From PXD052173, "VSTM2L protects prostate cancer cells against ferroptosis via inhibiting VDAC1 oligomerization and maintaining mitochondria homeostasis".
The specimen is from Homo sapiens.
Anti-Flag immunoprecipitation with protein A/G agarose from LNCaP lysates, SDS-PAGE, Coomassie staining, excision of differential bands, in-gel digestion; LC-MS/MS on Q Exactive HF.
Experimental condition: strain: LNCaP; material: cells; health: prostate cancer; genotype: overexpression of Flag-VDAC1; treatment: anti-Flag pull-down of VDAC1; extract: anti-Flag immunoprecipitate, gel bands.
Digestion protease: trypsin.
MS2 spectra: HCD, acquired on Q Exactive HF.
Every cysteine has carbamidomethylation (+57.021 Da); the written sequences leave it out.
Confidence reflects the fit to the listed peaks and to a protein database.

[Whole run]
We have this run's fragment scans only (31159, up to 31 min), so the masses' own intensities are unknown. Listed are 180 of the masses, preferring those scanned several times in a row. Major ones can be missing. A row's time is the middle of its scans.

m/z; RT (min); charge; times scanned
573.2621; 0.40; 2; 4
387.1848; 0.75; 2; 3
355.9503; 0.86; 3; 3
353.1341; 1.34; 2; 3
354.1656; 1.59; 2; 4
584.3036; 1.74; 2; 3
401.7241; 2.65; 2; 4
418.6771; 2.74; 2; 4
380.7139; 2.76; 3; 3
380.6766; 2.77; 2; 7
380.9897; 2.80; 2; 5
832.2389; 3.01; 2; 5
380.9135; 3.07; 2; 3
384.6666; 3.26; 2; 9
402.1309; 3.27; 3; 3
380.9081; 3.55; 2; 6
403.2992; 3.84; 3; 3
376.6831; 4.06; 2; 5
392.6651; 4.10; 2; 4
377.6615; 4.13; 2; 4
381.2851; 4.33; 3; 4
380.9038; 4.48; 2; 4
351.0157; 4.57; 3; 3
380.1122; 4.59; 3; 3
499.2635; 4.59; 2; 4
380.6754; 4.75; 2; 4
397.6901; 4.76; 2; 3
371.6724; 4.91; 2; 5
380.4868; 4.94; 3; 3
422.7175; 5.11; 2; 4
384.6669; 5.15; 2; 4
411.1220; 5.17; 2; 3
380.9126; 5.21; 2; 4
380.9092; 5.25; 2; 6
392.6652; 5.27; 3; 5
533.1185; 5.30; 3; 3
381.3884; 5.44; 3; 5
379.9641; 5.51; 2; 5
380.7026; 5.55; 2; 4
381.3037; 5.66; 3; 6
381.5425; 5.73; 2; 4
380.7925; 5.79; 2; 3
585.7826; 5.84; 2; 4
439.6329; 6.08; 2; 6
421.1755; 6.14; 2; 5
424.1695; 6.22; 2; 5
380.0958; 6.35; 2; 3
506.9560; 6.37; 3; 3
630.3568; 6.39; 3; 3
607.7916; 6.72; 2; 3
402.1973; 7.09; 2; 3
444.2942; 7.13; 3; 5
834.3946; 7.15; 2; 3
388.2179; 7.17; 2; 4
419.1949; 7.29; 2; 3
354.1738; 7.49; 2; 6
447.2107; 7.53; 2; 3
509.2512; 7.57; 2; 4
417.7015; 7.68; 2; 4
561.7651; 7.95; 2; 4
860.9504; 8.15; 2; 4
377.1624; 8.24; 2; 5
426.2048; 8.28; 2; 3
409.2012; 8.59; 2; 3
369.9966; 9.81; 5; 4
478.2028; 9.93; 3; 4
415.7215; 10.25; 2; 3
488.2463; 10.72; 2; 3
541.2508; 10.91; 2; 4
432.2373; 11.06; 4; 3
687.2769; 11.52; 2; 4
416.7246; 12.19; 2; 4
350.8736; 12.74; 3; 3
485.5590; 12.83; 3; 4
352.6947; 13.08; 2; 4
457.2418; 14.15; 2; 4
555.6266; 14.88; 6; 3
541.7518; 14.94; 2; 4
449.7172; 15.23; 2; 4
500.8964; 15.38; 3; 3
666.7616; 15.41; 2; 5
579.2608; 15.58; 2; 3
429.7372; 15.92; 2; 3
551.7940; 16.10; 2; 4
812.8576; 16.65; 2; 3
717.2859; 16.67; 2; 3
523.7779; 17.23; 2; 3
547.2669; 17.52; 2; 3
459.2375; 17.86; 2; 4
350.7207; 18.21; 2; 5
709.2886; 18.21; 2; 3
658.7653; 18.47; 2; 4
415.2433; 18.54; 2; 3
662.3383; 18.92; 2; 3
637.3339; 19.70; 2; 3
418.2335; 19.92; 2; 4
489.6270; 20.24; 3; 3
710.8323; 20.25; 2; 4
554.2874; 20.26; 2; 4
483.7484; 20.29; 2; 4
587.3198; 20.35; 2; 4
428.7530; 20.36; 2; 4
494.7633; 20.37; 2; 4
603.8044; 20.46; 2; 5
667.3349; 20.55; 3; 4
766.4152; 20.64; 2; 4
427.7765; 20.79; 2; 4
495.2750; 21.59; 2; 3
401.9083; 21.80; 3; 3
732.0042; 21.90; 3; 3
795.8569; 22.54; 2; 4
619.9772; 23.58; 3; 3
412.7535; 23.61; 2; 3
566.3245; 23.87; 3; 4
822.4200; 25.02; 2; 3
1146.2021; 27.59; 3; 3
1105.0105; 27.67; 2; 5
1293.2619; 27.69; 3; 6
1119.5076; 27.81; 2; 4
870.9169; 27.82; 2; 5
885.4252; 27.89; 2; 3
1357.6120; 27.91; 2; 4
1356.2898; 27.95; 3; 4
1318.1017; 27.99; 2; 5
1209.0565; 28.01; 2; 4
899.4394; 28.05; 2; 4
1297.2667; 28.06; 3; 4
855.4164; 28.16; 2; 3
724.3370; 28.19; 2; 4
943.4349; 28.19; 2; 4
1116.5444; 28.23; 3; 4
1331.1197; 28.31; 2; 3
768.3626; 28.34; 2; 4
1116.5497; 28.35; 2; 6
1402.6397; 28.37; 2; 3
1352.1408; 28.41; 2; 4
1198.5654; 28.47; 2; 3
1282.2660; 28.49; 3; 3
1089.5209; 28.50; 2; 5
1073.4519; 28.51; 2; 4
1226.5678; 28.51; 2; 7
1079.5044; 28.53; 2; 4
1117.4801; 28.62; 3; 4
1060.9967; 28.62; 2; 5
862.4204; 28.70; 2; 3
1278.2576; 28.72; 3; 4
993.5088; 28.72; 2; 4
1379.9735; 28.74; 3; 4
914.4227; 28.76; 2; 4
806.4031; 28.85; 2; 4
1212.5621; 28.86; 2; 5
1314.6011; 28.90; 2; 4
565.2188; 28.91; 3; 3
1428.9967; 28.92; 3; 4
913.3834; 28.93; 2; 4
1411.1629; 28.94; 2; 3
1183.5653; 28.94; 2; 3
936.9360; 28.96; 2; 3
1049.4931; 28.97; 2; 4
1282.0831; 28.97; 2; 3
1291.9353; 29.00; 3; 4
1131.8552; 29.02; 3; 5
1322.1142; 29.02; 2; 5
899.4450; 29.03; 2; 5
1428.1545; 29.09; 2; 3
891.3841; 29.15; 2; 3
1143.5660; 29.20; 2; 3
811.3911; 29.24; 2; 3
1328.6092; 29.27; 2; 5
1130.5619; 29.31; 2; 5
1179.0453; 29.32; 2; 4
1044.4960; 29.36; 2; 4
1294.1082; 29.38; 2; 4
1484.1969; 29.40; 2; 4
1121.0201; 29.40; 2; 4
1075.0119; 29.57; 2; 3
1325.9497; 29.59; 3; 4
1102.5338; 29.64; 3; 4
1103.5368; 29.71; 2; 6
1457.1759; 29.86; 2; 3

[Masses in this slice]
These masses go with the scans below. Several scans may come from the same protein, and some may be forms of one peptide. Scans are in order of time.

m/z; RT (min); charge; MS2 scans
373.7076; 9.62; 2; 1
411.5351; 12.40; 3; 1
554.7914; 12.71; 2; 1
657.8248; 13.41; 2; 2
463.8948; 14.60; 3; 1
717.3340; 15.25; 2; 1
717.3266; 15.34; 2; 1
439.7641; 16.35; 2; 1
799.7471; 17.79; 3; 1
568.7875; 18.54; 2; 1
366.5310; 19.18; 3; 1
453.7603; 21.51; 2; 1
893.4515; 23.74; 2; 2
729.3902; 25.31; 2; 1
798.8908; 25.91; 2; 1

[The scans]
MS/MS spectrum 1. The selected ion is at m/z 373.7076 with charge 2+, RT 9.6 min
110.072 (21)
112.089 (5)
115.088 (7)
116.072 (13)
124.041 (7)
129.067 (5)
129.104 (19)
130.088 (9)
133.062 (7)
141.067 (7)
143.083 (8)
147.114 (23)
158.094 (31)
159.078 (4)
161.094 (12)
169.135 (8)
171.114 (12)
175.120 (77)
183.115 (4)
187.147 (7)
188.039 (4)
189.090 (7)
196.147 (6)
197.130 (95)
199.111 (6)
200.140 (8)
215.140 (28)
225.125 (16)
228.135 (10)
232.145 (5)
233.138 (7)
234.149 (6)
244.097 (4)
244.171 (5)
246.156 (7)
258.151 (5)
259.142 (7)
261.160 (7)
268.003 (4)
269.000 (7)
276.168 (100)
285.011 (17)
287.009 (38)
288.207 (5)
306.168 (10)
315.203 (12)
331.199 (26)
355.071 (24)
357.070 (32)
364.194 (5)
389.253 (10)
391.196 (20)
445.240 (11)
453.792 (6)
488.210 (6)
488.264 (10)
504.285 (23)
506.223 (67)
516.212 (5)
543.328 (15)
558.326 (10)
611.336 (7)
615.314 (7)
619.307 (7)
Peptide: STINPSK
Match probability: 90%
Assignments: 147.114 y1, 234.149 y2, 331.199 y3, 445.240 y4, 558.326 y5, 189.090 b2, 129.104 y1-H2O, 130.088 y1-NH3, 161.094 a2

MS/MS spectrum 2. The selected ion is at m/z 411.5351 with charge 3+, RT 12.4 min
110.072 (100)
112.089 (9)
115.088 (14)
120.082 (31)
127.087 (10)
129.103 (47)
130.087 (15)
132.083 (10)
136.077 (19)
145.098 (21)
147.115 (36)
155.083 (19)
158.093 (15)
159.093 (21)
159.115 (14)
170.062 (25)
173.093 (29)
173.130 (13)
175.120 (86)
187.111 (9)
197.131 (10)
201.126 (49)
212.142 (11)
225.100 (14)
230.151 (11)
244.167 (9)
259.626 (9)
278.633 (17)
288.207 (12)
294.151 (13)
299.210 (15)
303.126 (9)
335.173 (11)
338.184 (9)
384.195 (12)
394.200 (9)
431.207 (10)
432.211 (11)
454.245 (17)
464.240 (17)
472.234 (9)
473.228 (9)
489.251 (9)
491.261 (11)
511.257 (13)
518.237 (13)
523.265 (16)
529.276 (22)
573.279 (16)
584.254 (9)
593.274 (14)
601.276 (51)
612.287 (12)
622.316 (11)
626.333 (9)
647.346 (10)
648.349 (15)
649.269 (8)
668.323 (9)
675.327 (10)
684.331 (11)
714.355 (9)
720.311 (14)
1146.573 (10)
Peptide: WREELSHM(ox)K isolated at M+1
Match probability: 99%
Assignments: 147.115 y1, 294.151 y2, 431.207 y3, 518.237 y4, 259.626 y4++, 523.265 y8++, 472.234 b3, 601.276 b4, 714.355 b5, 129.103 y1-H2O, 130.087 y1-NH3, 230.151 y2-CH4SO, 454.245 y4-CH4SO, 491.261 y8-CH4SO++, 584.254 b4-NH3, 573.279 a4, 338.184 internal-LSH, 110.072 imm H, 112.089 imm R-NH3, 159.093 imm W

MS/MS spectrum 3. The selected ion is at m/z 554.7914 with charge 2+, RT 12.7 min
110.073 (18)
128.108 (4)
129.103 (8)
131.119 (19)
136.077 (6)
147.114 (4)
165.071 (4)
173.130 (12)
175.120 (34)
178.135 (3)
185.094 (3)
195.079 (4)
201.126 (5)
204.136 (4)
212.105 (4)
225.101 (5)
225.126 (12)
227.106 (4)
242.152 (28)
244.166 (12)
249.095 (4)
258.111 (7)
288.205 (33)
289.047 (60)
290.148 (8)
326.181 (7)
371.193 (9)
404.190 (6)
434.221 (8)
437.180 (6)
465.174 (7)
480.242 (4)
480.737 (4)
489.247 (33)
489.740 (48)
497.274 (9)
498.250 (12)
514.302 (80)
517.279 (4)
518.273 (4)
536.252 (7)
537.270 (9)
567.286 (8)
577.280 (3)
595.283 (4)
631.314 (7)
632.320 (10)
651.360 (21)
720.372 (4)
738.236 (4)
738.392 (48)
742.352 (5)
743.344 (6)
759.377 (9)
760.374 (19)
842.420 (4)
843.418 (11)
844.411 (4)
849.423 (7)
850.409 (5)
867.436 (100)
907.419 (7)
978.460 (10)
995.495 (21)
Peptide: IQESHPELR
Match probability: 99%
Assignments: 175.120 y1, 288.205 y2, 514.302 y4, 651.360 y5, 326.181 y5++, 738.392 y6, 867.436 y7, 434.221 y7++, 995.495 y8, 498.250 y8++, 242.152 b2, 371.193 b3, 595.283 b5, 497.274 y4-NH3, 720.372 y6-H2O, 849.423 y7-H2O, 850.409 y7-NH3, 978.460 y8-NH3, 489.247 y8-H2O++, 489.740 y8-NH3++, 225.126 b2-NH3, 577.280 b5-H2O, 567.286 a5, 225.101 internal-SH, 227.106 internal-PE, 258.111 internal-QE, 110.073 imm H

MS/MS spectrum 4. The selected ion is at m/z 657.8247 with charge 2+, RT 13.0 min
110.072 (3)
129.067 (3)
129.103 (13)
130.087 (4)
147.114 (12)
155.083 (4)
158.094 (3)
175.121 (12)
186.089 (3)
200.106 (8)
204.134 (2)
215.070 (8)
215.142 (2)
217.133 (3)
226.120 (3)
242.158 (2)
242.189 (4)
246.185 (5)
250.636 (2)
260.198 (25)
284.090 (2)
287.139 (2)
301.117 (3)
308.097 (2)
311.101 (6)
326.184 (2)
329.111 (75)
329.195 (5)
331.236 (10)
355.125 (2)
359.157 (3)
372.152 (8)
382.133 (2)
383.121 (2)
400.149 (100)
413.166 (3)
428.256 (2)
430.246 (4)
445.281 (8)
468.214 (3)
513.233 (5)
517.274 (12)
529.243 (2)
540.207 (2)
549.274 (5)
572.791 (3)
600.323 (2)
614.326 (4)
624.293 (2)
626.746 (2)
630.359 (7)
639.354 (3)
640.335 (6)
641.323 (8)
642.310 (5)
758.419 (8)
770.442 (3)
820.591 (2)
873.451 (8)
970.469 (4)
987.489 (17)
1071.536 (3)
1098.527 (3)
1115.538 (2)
Peptide: AGAQNDQLSTGPR
Match probability: 99%
Assignments: 175.121 y1, 329.195 y3, 430.246 y4, 517.274 y5, 630.359 y6, 758.419 y7, 873.451 y8, 987.489 y9, 1115.538 y10, 129.067 b2, 200.106 b3, 158.094 y1-NH3, 970.469 y9-NH3, 1098.527 y10-NH3, 549.274 y10-H2O++, 540.207 b6-NH3

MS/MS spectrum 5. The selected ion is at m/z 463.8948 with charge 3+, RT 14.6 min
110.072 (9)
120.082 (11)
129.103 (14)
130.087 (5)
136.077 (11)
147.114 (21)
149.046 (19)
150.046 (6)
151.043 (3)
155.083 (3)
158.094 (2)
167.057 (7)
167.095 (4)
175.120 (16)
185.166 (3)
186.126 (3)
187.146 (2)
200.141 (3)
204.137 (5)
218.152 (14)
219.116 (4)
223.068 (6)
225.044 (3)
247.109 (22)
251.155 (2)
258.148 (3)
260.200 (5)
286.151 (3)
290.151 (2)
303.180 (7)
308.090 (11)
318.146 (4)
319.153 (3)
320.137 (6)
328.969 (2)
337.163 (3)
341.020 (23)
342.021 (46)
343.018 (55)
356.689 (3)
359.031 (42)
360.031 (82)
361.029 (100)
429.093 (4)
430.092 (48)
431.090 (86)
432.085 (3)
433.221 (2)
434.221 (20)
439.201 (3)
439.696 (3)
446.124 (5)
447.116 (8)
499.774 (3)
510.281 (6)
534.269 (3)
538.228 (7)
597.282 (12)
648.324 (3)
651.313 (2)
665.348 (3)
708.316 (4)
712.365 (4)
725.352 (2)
Peptide: QAHLTNQYMQR
Match probability: 90%
Assignments: 175.120 y1, 303.180 y2, 434.221 y3, 597.282 y4, 725.352 y5, 337.163 b3, 665.348 b6, 158.094 y1-NH3, 286.151 y2-NH3, 708.316 y5-NH3, 319.153 b3-H2O, 320.137 b3-NH3, 433.221 b4-NH3, 534.269 b5-NH3, 648.324 b6-NH3, 110.072 imm H, 136.077 imm Y

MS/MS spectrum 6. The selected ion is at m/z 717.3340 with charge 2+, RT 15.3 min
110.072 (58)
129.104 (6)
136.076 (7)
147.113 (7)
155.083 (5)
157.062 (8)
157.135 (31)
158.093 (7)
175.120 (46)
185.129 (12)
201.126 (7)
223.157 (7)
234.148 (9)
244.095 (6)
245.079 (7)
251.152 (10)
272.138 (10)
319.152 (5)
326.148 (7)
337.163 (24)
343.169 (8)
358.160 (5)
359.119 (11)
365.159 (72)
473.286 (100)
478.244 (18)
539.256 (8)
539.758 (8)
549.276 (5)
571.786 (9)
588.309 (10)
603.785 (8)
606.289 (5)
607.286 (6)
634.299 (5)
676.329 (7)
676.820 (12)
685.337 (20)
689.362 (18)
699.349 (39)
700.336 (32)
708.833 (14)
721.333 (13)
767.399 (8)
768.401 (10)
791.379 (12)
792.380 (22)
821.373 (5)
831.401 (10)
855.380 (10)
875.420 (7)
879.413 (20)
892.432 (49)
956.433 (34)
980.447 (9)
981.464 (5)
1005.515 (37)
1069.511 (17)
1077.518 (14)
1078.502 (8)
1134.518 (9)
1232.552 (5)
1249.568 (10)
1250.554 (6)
Peptide: (fo)-QAHLTNQYM(ox)QR
Match probability: 90%
Assignments: 175.120 y1, 855.380 y6, 956.433 y7, 1069.511 y8, 603.785 y9++, 157.062 b1, 365.159 b3, 478.244 b4, 158.093 y1-NH3, 791.379 y6-CH4SO, 892.432 y7-CH4SO, 1005.515 y8-CH4SO, 337.163 a3, 685.337 precursor-CH4SO++, 708.833 precursor-NH3++, 110.072 imm H, 136.076 imm Y

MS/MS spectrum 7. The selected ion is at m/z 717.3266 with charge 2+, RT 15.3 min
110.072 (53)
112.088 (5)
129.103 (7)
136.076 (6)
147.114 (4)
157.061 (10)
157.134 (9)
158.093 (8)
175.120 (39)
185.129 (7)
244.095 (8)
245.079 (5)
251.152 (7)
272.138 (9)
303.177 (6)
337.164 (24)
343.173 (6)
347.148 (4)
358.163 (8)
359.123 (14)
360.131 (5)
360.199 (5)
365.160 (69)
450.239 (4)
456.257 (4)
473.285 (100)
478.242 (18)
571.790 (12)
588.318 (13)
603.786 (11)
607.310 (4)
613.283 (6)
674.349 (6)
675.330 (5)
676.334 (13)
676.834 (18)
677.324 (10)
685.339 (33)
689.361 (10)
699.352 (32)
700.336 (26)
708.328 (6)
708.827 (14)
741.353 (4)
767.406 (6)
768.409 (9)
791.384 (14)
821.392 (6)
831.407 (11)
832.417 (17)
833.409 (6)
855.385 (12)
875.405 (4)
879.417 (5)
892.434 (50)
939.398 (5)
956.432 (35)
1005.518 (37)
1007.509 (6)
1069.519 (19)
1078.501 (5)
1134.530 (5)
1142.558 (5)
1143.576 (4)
Same precursor as scan 6 and at about the same time. The peaks in common include scan 6's b1, b3, b4, y1, y6, y7, y8 and y9++.
Peptide: (fo)-QAHLTNQYM(ox)QR
Match probability: 90%
Assignments: 175.120 y1, 303.177 y2, 613.283 y4, 741.353 y5, 855.385 y6, 956.432 y7, 1069.519 y8, 603.786 y9++, 157.061 b1, 365.160 b3, 478.242 b4, 821.392 b7, 158.093 y1-NH3, 791.384 y6-CH4SO, 892.434 y7-CH4SO, 939.398 y7-NH3, 1005.518 y8-CH4SO, 571.790 y9-CH4SO++, 347.148 b3-H2O, 675.330 b6-H2O, 337.164 a3, 685.339 precursor-CH4SO++, 708.328 precursor-H2O++, 708.827 precursor-NH3++, 110.072 imm H, 112.088 imm R-NH3, 136.076 imm Y

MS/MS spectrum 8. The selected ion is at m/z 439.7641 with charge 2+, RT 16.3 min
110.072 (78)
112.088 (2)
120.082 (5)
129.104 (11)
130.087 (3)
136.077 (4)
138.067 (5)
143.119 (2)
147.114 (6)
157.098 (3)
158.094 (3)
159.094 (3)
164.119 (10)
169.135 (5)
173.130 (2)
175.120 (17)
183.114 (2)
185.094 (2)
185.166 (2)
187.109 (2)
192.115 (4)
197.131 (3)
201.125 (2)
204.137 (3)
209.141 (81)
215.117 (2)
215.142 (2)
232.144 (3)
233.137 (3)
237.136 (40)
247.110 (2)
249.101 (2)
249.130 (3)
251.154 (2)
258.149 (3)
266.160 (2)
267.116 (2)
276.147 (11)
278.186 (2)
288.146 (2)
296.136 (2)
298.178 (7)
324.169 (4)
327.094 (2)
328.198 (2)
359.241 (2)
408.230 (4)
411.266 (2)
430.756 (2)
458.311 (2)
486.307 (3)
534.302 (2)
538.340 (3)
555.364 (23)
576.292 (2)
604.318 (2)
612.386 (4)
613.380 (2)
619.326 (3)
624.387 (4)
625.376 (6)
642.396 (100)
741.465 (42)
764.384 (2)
Peptide: HVSPLIGR
Match probability: 99%
Assignments: 175.120 y1, 232.144 y2, 458.311 y4, 555.364 y5, 278.186 y5++, 642.396 y6, 741.465 y7, 237.136 b2, 324.169 b3, 534.302 b5, 158.094 y1-NH3, 215.117 y2-NH3, 328.198 y3-NH3, 538.340 y5-NH3, 624.387 y6-H2O, 625.376 y6-NH3, 209.141 a2, 157.098 internal-SP-CO, 185.094 internal-SP, 187.109 internal-VS, 298.178 internal-SPL, 411.266 internal-SPLI, 110.072 imm H, 112.088 imm R-NH3

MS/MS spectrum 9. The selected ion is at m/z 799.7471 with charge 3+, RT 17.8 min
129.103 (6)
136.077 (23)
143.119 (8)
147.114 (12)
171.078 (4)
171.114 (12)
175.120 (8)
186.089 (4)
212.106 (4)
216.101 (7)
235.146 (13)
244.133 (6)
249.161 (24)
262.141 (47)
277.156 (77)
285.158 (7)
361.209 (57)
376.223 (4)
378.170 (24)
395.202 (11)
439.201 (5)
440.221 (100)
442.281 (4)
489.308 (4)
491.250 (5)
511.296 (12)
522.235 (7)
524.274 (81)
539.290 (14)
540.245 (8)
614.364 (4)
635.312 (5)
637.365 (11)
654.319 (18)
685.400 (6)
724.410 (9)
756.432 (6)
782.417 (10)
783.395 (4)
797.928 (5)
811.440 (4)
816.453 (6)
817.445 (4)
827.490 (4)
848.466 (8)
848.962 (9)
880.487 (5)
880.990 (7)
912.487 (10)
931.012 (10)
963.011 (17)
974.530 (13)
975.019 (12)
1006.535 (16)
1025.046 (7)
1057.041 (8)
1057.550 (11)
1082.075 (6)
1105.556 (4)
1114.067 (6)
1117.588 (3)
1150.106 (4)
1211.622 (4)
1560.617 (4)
Peptide: VANTSTQTM(ox)GPRPAAAAAAATPAVR
Match probability: 99%
Assignments: 175.120 y1, 442.281 y4, 614.364 y6, 685.400 y7, 756.432 y8, 724.410 y16++, 797.928 y17++, 848.466 y18++, 912.487 y19++, 963.011 y20++, 1006.535 y21++, 1057.041 y22++, 1114.067 y23++, 171.114 b2, 285.158 b3, 880.487 y10-H2O, 816.453 y18-CH4SO++, 931.012 y20-CH4SO++, 974.530 y21-CH4SO++, 1025.046 y22-CH4SO++, 1082.075 y23-CH4SO++, 1105.556 y23-NH3++, 143.119 a2, 848.962 y18++ isotope, 1057.550 y22++ isotope

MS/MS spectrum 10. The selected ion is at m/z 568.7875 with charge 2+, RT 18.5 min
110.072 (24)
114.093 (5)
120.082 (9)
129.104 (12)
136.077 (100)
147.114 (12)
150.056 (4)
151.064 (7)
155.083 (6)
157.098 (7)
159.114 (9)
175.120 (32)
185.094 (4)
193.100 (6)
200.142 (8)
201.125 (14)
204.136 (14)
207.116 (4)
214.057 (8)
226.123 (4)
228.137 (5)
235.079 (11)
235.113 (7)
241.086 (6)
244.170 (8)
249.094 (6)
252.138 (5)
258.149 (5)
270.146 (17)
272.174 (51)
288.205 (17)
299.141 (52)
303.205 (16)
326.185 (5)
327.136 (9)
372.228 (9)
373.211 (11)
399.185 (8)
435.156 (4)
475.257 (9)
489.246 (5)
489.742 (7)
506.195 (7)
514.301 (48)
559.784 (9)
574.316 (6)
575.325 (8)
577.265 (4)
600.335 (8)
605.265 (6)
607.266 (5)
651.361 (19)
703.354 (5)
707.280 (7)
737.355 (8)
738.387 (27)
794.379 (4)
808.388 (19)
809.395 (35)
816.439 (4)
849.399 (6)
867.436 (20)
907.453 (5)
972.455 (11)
Relative to scan 3, the neutral mass is about 27.99 Da heavier. Shared peaks include scan 3's y1, y2, y4, y5, y5++, y6 and y7. Shifted by that mass: that scan's b2 to 270.146, b3 to 399.185.
Peptide: (fo)-IQESHPELR
Match probability: 90%
Assignments: 175.120 y1, 288.205 y2, 514.301 y4, 651.361 y5, 326.185 y5++, 738.387 y6, 867.436 y7, 270.146 b2, 399.185 b3, 489.246 y8-H2O++, 489.742 y8-NH3++, 252.138 b2-H2O, 605.265 b5-H2O, 114.093 a1, 559.784 precursor-H2O++, 110.072 imm H

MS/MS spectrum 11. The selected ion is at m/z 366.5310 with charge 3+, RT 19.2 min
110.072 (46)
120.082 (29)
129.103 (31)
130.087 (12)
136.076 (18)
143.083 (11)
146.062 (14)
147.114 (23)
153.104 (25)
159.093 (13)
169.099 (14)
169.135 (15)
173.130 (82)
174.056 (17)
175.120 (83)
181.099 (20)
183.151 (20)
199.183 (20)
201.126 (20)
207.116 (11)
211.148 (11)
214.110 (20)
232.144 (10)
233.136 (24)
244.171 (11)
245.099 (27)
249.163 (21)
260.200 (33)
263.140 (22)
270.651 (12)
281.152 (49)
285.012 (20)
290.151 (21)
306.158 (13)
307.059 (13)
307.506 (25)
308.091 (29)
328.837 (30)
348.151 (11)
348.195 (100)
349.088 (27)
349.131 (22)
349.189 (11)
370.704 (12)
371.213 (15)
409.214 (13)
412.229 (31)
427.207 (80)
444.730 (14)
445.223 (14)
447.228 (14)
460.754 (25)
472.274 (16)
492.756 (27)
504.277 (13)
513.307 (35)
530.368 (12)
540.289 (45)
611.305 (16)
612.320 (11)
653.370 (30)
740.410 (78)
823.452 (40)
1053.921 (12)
Peptide: LPM(ox)SLLHDR
Match probability: 99%
Assignments: 175.120 y1, 290.151 y2, 427.207 y3, 214.110 y3++, 540.289 y4, 270.651 y4++, 653.370 y5, 740.410 y6, 370.704 y6++, 492.756 y8++, 328.837 y8+++, 211.148 b2, 445.223 b4, 823.452 y7-CH4SO, 460.754 y8-CH4SO++, 183.151 a2, 110.072 imm H

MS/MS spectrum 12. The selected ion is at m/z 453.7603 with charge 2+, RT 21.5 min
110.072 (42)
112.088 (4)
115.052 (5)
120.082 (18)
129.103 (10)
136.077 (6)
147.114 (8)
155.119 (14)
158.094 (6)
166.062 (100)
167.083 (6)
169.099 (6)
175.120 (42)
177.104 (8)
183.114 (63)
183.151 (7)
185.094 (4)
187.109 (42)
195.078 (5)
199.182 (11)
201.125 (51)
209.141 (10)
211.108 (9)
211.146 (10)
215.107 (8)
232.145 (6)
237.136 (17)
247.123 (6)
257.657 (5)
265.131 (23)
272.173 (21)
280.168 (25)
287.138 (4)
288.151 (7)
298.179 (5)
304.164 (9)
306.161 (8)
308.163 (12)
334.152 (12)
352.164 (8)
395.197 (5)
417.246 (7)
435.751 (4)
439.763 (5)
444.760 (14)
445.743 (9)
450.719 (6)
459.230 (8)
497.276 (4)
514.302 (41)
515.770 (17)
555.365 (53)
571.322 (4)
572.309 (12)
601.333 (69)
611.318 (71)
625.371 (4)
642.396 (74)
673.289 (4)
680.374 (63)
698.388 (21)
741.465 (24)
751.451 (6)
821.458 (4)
Compared with scan 8, the neutral mass is about 27.99 Da heavier. The peaks in common include that scan's y1, y2, y5, y6 and y7. Moved by the same mass: that scan's b2 to 265.131, b3 to 352.164.
Peptide: (fo)-HVSPLIGR
Match probability: 85%
Other candidates: none of these (prob. 15%)
Assignments: 175.120 y1, 232.145 y2, 555.365 y5, 642.396 y6, 741.465 y7, 166.062 b1, 265.131 b2, 352.164 b3, 158.094 y1-NH3, 625.371 y6-NH3, 247.123 b2-H2O, 334.152 b3-H2O, 237.136 a2, 444.760 precursor-H2O++, 280.168 internal-SPL-H2O, 298.179 internal-SPL, 110.072 imm H, 112.088 imm R-NH3

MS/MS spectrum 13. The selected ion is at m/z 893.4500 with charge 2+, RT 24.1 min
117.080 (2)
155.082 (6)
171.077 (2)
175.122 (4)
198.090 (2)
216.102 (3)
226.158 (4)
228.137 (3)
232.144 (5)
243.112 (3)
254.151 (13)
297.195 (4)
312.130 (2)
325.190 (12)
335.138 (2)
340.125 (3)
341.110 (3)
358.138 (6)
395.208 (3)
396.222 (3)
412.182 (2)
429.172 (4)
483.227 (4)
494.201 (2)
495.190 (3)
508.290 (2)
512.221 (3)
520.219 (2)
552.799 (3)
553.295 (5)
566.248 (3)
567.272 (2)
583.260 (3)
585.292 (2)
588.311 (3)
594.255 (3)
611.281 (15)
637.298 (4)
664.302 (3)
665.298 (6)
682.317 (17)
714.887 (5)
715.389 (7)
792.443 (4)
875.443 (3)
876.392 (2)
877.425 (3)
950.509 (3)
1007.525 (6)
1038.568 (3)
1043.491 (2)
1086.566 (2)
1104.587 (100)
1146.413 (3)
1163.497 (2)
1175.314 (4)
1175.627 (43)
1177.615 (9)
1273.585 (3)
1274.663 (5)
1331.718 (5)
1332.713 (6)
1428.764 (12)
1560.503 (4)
Peptide: AGNDPGVAPGGTGGGLLYGR
Match probability: 99%
Assignments: 175.122 y1, 232.144 y2, 395.208 y3, 508.290 y4, 792.443 y8, 950.509 y10, 1007.525 y11, 1104.587 y12, 552.799 y12++, 1175.627 y13, 588.311 y13++, 1331.718 y15, 1428.764 y16, 714.887 y16++, 243.112 b3, 358.138 b4, 512.221 b6, 611.281 b7, 682.317 b8, 1086.566 y12-H2O, 340.125 b4-H2O, 341.110 b4-NH3, 494.201 b6-H2O, 495.190 b6-NH3, 594.255 b7-NH3, 664.302 b8-H2O, 665.298 b8-NH3, 876.392 b11-NH3, 155.082 internal-PG, 198.090 internal-GGT-H2O, 216.102 internal-GGT, 228.137 internal-GVA, 254.151 internal-PGV, 325.190 internal-PGVA, 715.389 y16++ isotope, 1332.713 y15 isotope

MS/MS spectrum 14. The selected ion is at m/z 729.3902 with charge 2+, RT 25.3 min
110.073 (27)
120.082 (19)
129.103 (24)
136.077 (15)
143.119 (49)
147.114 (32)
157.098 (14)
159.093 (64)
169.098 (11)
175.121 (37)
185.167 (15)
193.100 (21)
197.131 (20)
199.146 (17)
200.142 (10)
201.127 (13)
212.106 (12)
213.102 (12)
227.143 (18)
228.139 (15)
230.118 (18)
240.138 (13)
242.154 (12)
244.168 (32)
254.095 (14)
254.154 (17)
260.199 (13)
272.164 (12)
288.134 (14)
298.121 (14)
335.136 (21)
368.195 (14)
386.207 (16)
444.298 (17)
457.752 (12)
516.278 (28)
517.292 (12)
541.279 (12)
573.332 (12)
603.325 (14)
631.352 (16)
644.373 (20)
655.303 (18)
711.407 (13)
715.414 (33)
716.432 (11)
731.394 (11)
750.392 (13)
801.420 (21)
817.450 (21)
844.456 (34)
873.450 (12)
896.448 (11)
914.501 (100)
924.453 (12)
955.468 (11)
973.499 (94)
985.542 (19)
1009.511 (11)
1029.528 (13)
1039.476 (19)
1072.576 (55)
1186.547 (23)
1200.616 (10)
Peptide: VGTQVEEAAEGVLR
Match probability: 90%
Assignments: 175.121 y1, 444.298 y4, 573.332 y5, 644.373 y6, 715.414 y7, 844.456 y8, 973.499 y9, 1072.576 y10, 1200.616 y11, 157.098 b2, 386.207 b4, 955.468 y9-H2O, 240.138 b3-H2O, 368.195 b4-H2O, 129.103 a2

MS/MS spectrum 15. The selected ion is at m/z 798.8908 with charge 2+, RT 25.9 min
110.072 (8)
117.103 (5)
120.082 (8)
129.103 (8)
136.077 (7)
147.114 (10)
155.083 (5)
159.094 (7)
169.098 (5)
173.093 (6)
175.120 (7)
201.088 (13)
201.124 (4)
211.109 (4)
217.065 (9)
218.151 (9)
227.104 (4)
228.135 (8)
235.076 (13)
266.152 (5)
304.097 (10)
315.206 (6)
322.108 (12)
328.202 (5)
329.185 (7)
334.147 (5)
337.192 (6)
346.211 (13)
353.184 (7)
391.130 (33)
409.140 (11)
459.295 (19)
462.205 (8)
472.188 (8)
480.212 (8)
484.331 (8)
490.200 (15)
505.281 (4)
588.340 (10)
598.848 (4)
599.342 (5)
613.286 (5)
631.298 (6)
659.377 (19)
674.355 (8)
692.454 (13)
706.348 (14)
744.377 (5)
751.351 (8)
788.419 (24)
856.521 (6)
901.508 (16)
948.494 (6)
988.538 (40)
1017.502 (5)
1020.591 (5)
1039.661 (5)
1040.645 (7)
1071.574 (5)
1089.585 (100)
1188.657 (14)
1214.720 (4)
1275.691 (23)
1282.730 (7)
Peptide: SSM(ox)SVTSLEAELQAK
Match probability: 98%
Assignments: 147.114 y1, 218.151 y2, 346.211 y3, 459.295 y4, 588.340 y5, 659.377 y6, 788.419 y7, 901.508 y8, 988.538 y9, 1089.585 y10, 1188.657 y11, 1275.691 y12, 322.108 b3, 409.140 b4, 129.103 y1-H2O, 201.124 y2-NH3, 328.202 y3-H2O, 329.185 y3-NH3, 1071.574 y10-H2O, 304.097 b3-H2O, 391.130 b4-H2O, 490.200 b5-H2O, 173.093 internal-EA-CO, 201.088 internal-EA, 217.065 internal-SM(ox)-H2O, 235.076 internal-SM(ox), 334.147 internal-M(ox)SV

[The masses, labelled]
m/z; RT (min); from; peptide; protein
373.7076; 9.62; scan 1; STINPSK; GNL2
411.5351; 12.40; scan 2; WREELSHM(ox)K isolated at M+1; KLF4
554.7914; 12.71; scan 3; IQESHPELR; SFXN1
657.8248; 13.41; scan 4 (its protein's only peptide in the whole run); AGAQNDQLSTGPR; NKX3-1 (rests on one peptide)
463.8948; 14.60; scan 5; QAHLTNQYMQR; PABPC1
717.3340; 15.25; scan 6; (fo)-QAHLTNQYM(ox)QR; PABPC1
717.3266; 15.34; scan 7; (fo)-QAHLTNQYM(ox)QR; PABPC1
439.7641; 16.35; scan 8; HVSPLIGR; SFXN1
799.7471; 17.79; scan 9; VANTSTQTM(ox)GPRPAAAAAAATPAVR; PABPC1
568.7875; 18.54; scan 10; (fo)-IQESHPELR; SFXN1
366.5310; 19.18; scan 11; LPM(ox)SLLHDR; GNL2
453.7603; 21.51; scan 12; (fo)-HVSPLIGR; SFXN1
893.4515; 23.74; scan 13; AGNDPGVAPGGTGGGLLYGR; KLF4
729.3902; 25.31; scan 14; VGTQVEEAAEGVLR; TRIM56
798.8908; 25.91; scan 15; SSM(ox)SVTSLEAELQAK; SFXN1

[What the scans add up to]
- Scans 1 and 11: 2 peptides of Nucleolar GTP-binding protein 2 (GNL2, Q13823). These scans cover residues 10-16 and 116-124 of its 731 residues.
- Scans 2 and 13: 2 peptides of Krueppel-like factor 4 (KLF4, O43474). These scans cover residues 44-52 and 156-175 of its 513 residues.
- Scans 3, 8, 10, 12 and 15: 3 peptides of Sideroflexin-1 (SFXN1, Q9H9B4). These scans cover residues 171-178 and 291-314 of its 322 residues.
- Scans 5, 6, 7 and 9: 2 peptides of Polyadenylate-binding protein 1 (PABPC1, P11940). These scans cover residues 375-385 and 482-506 of its 636 residues.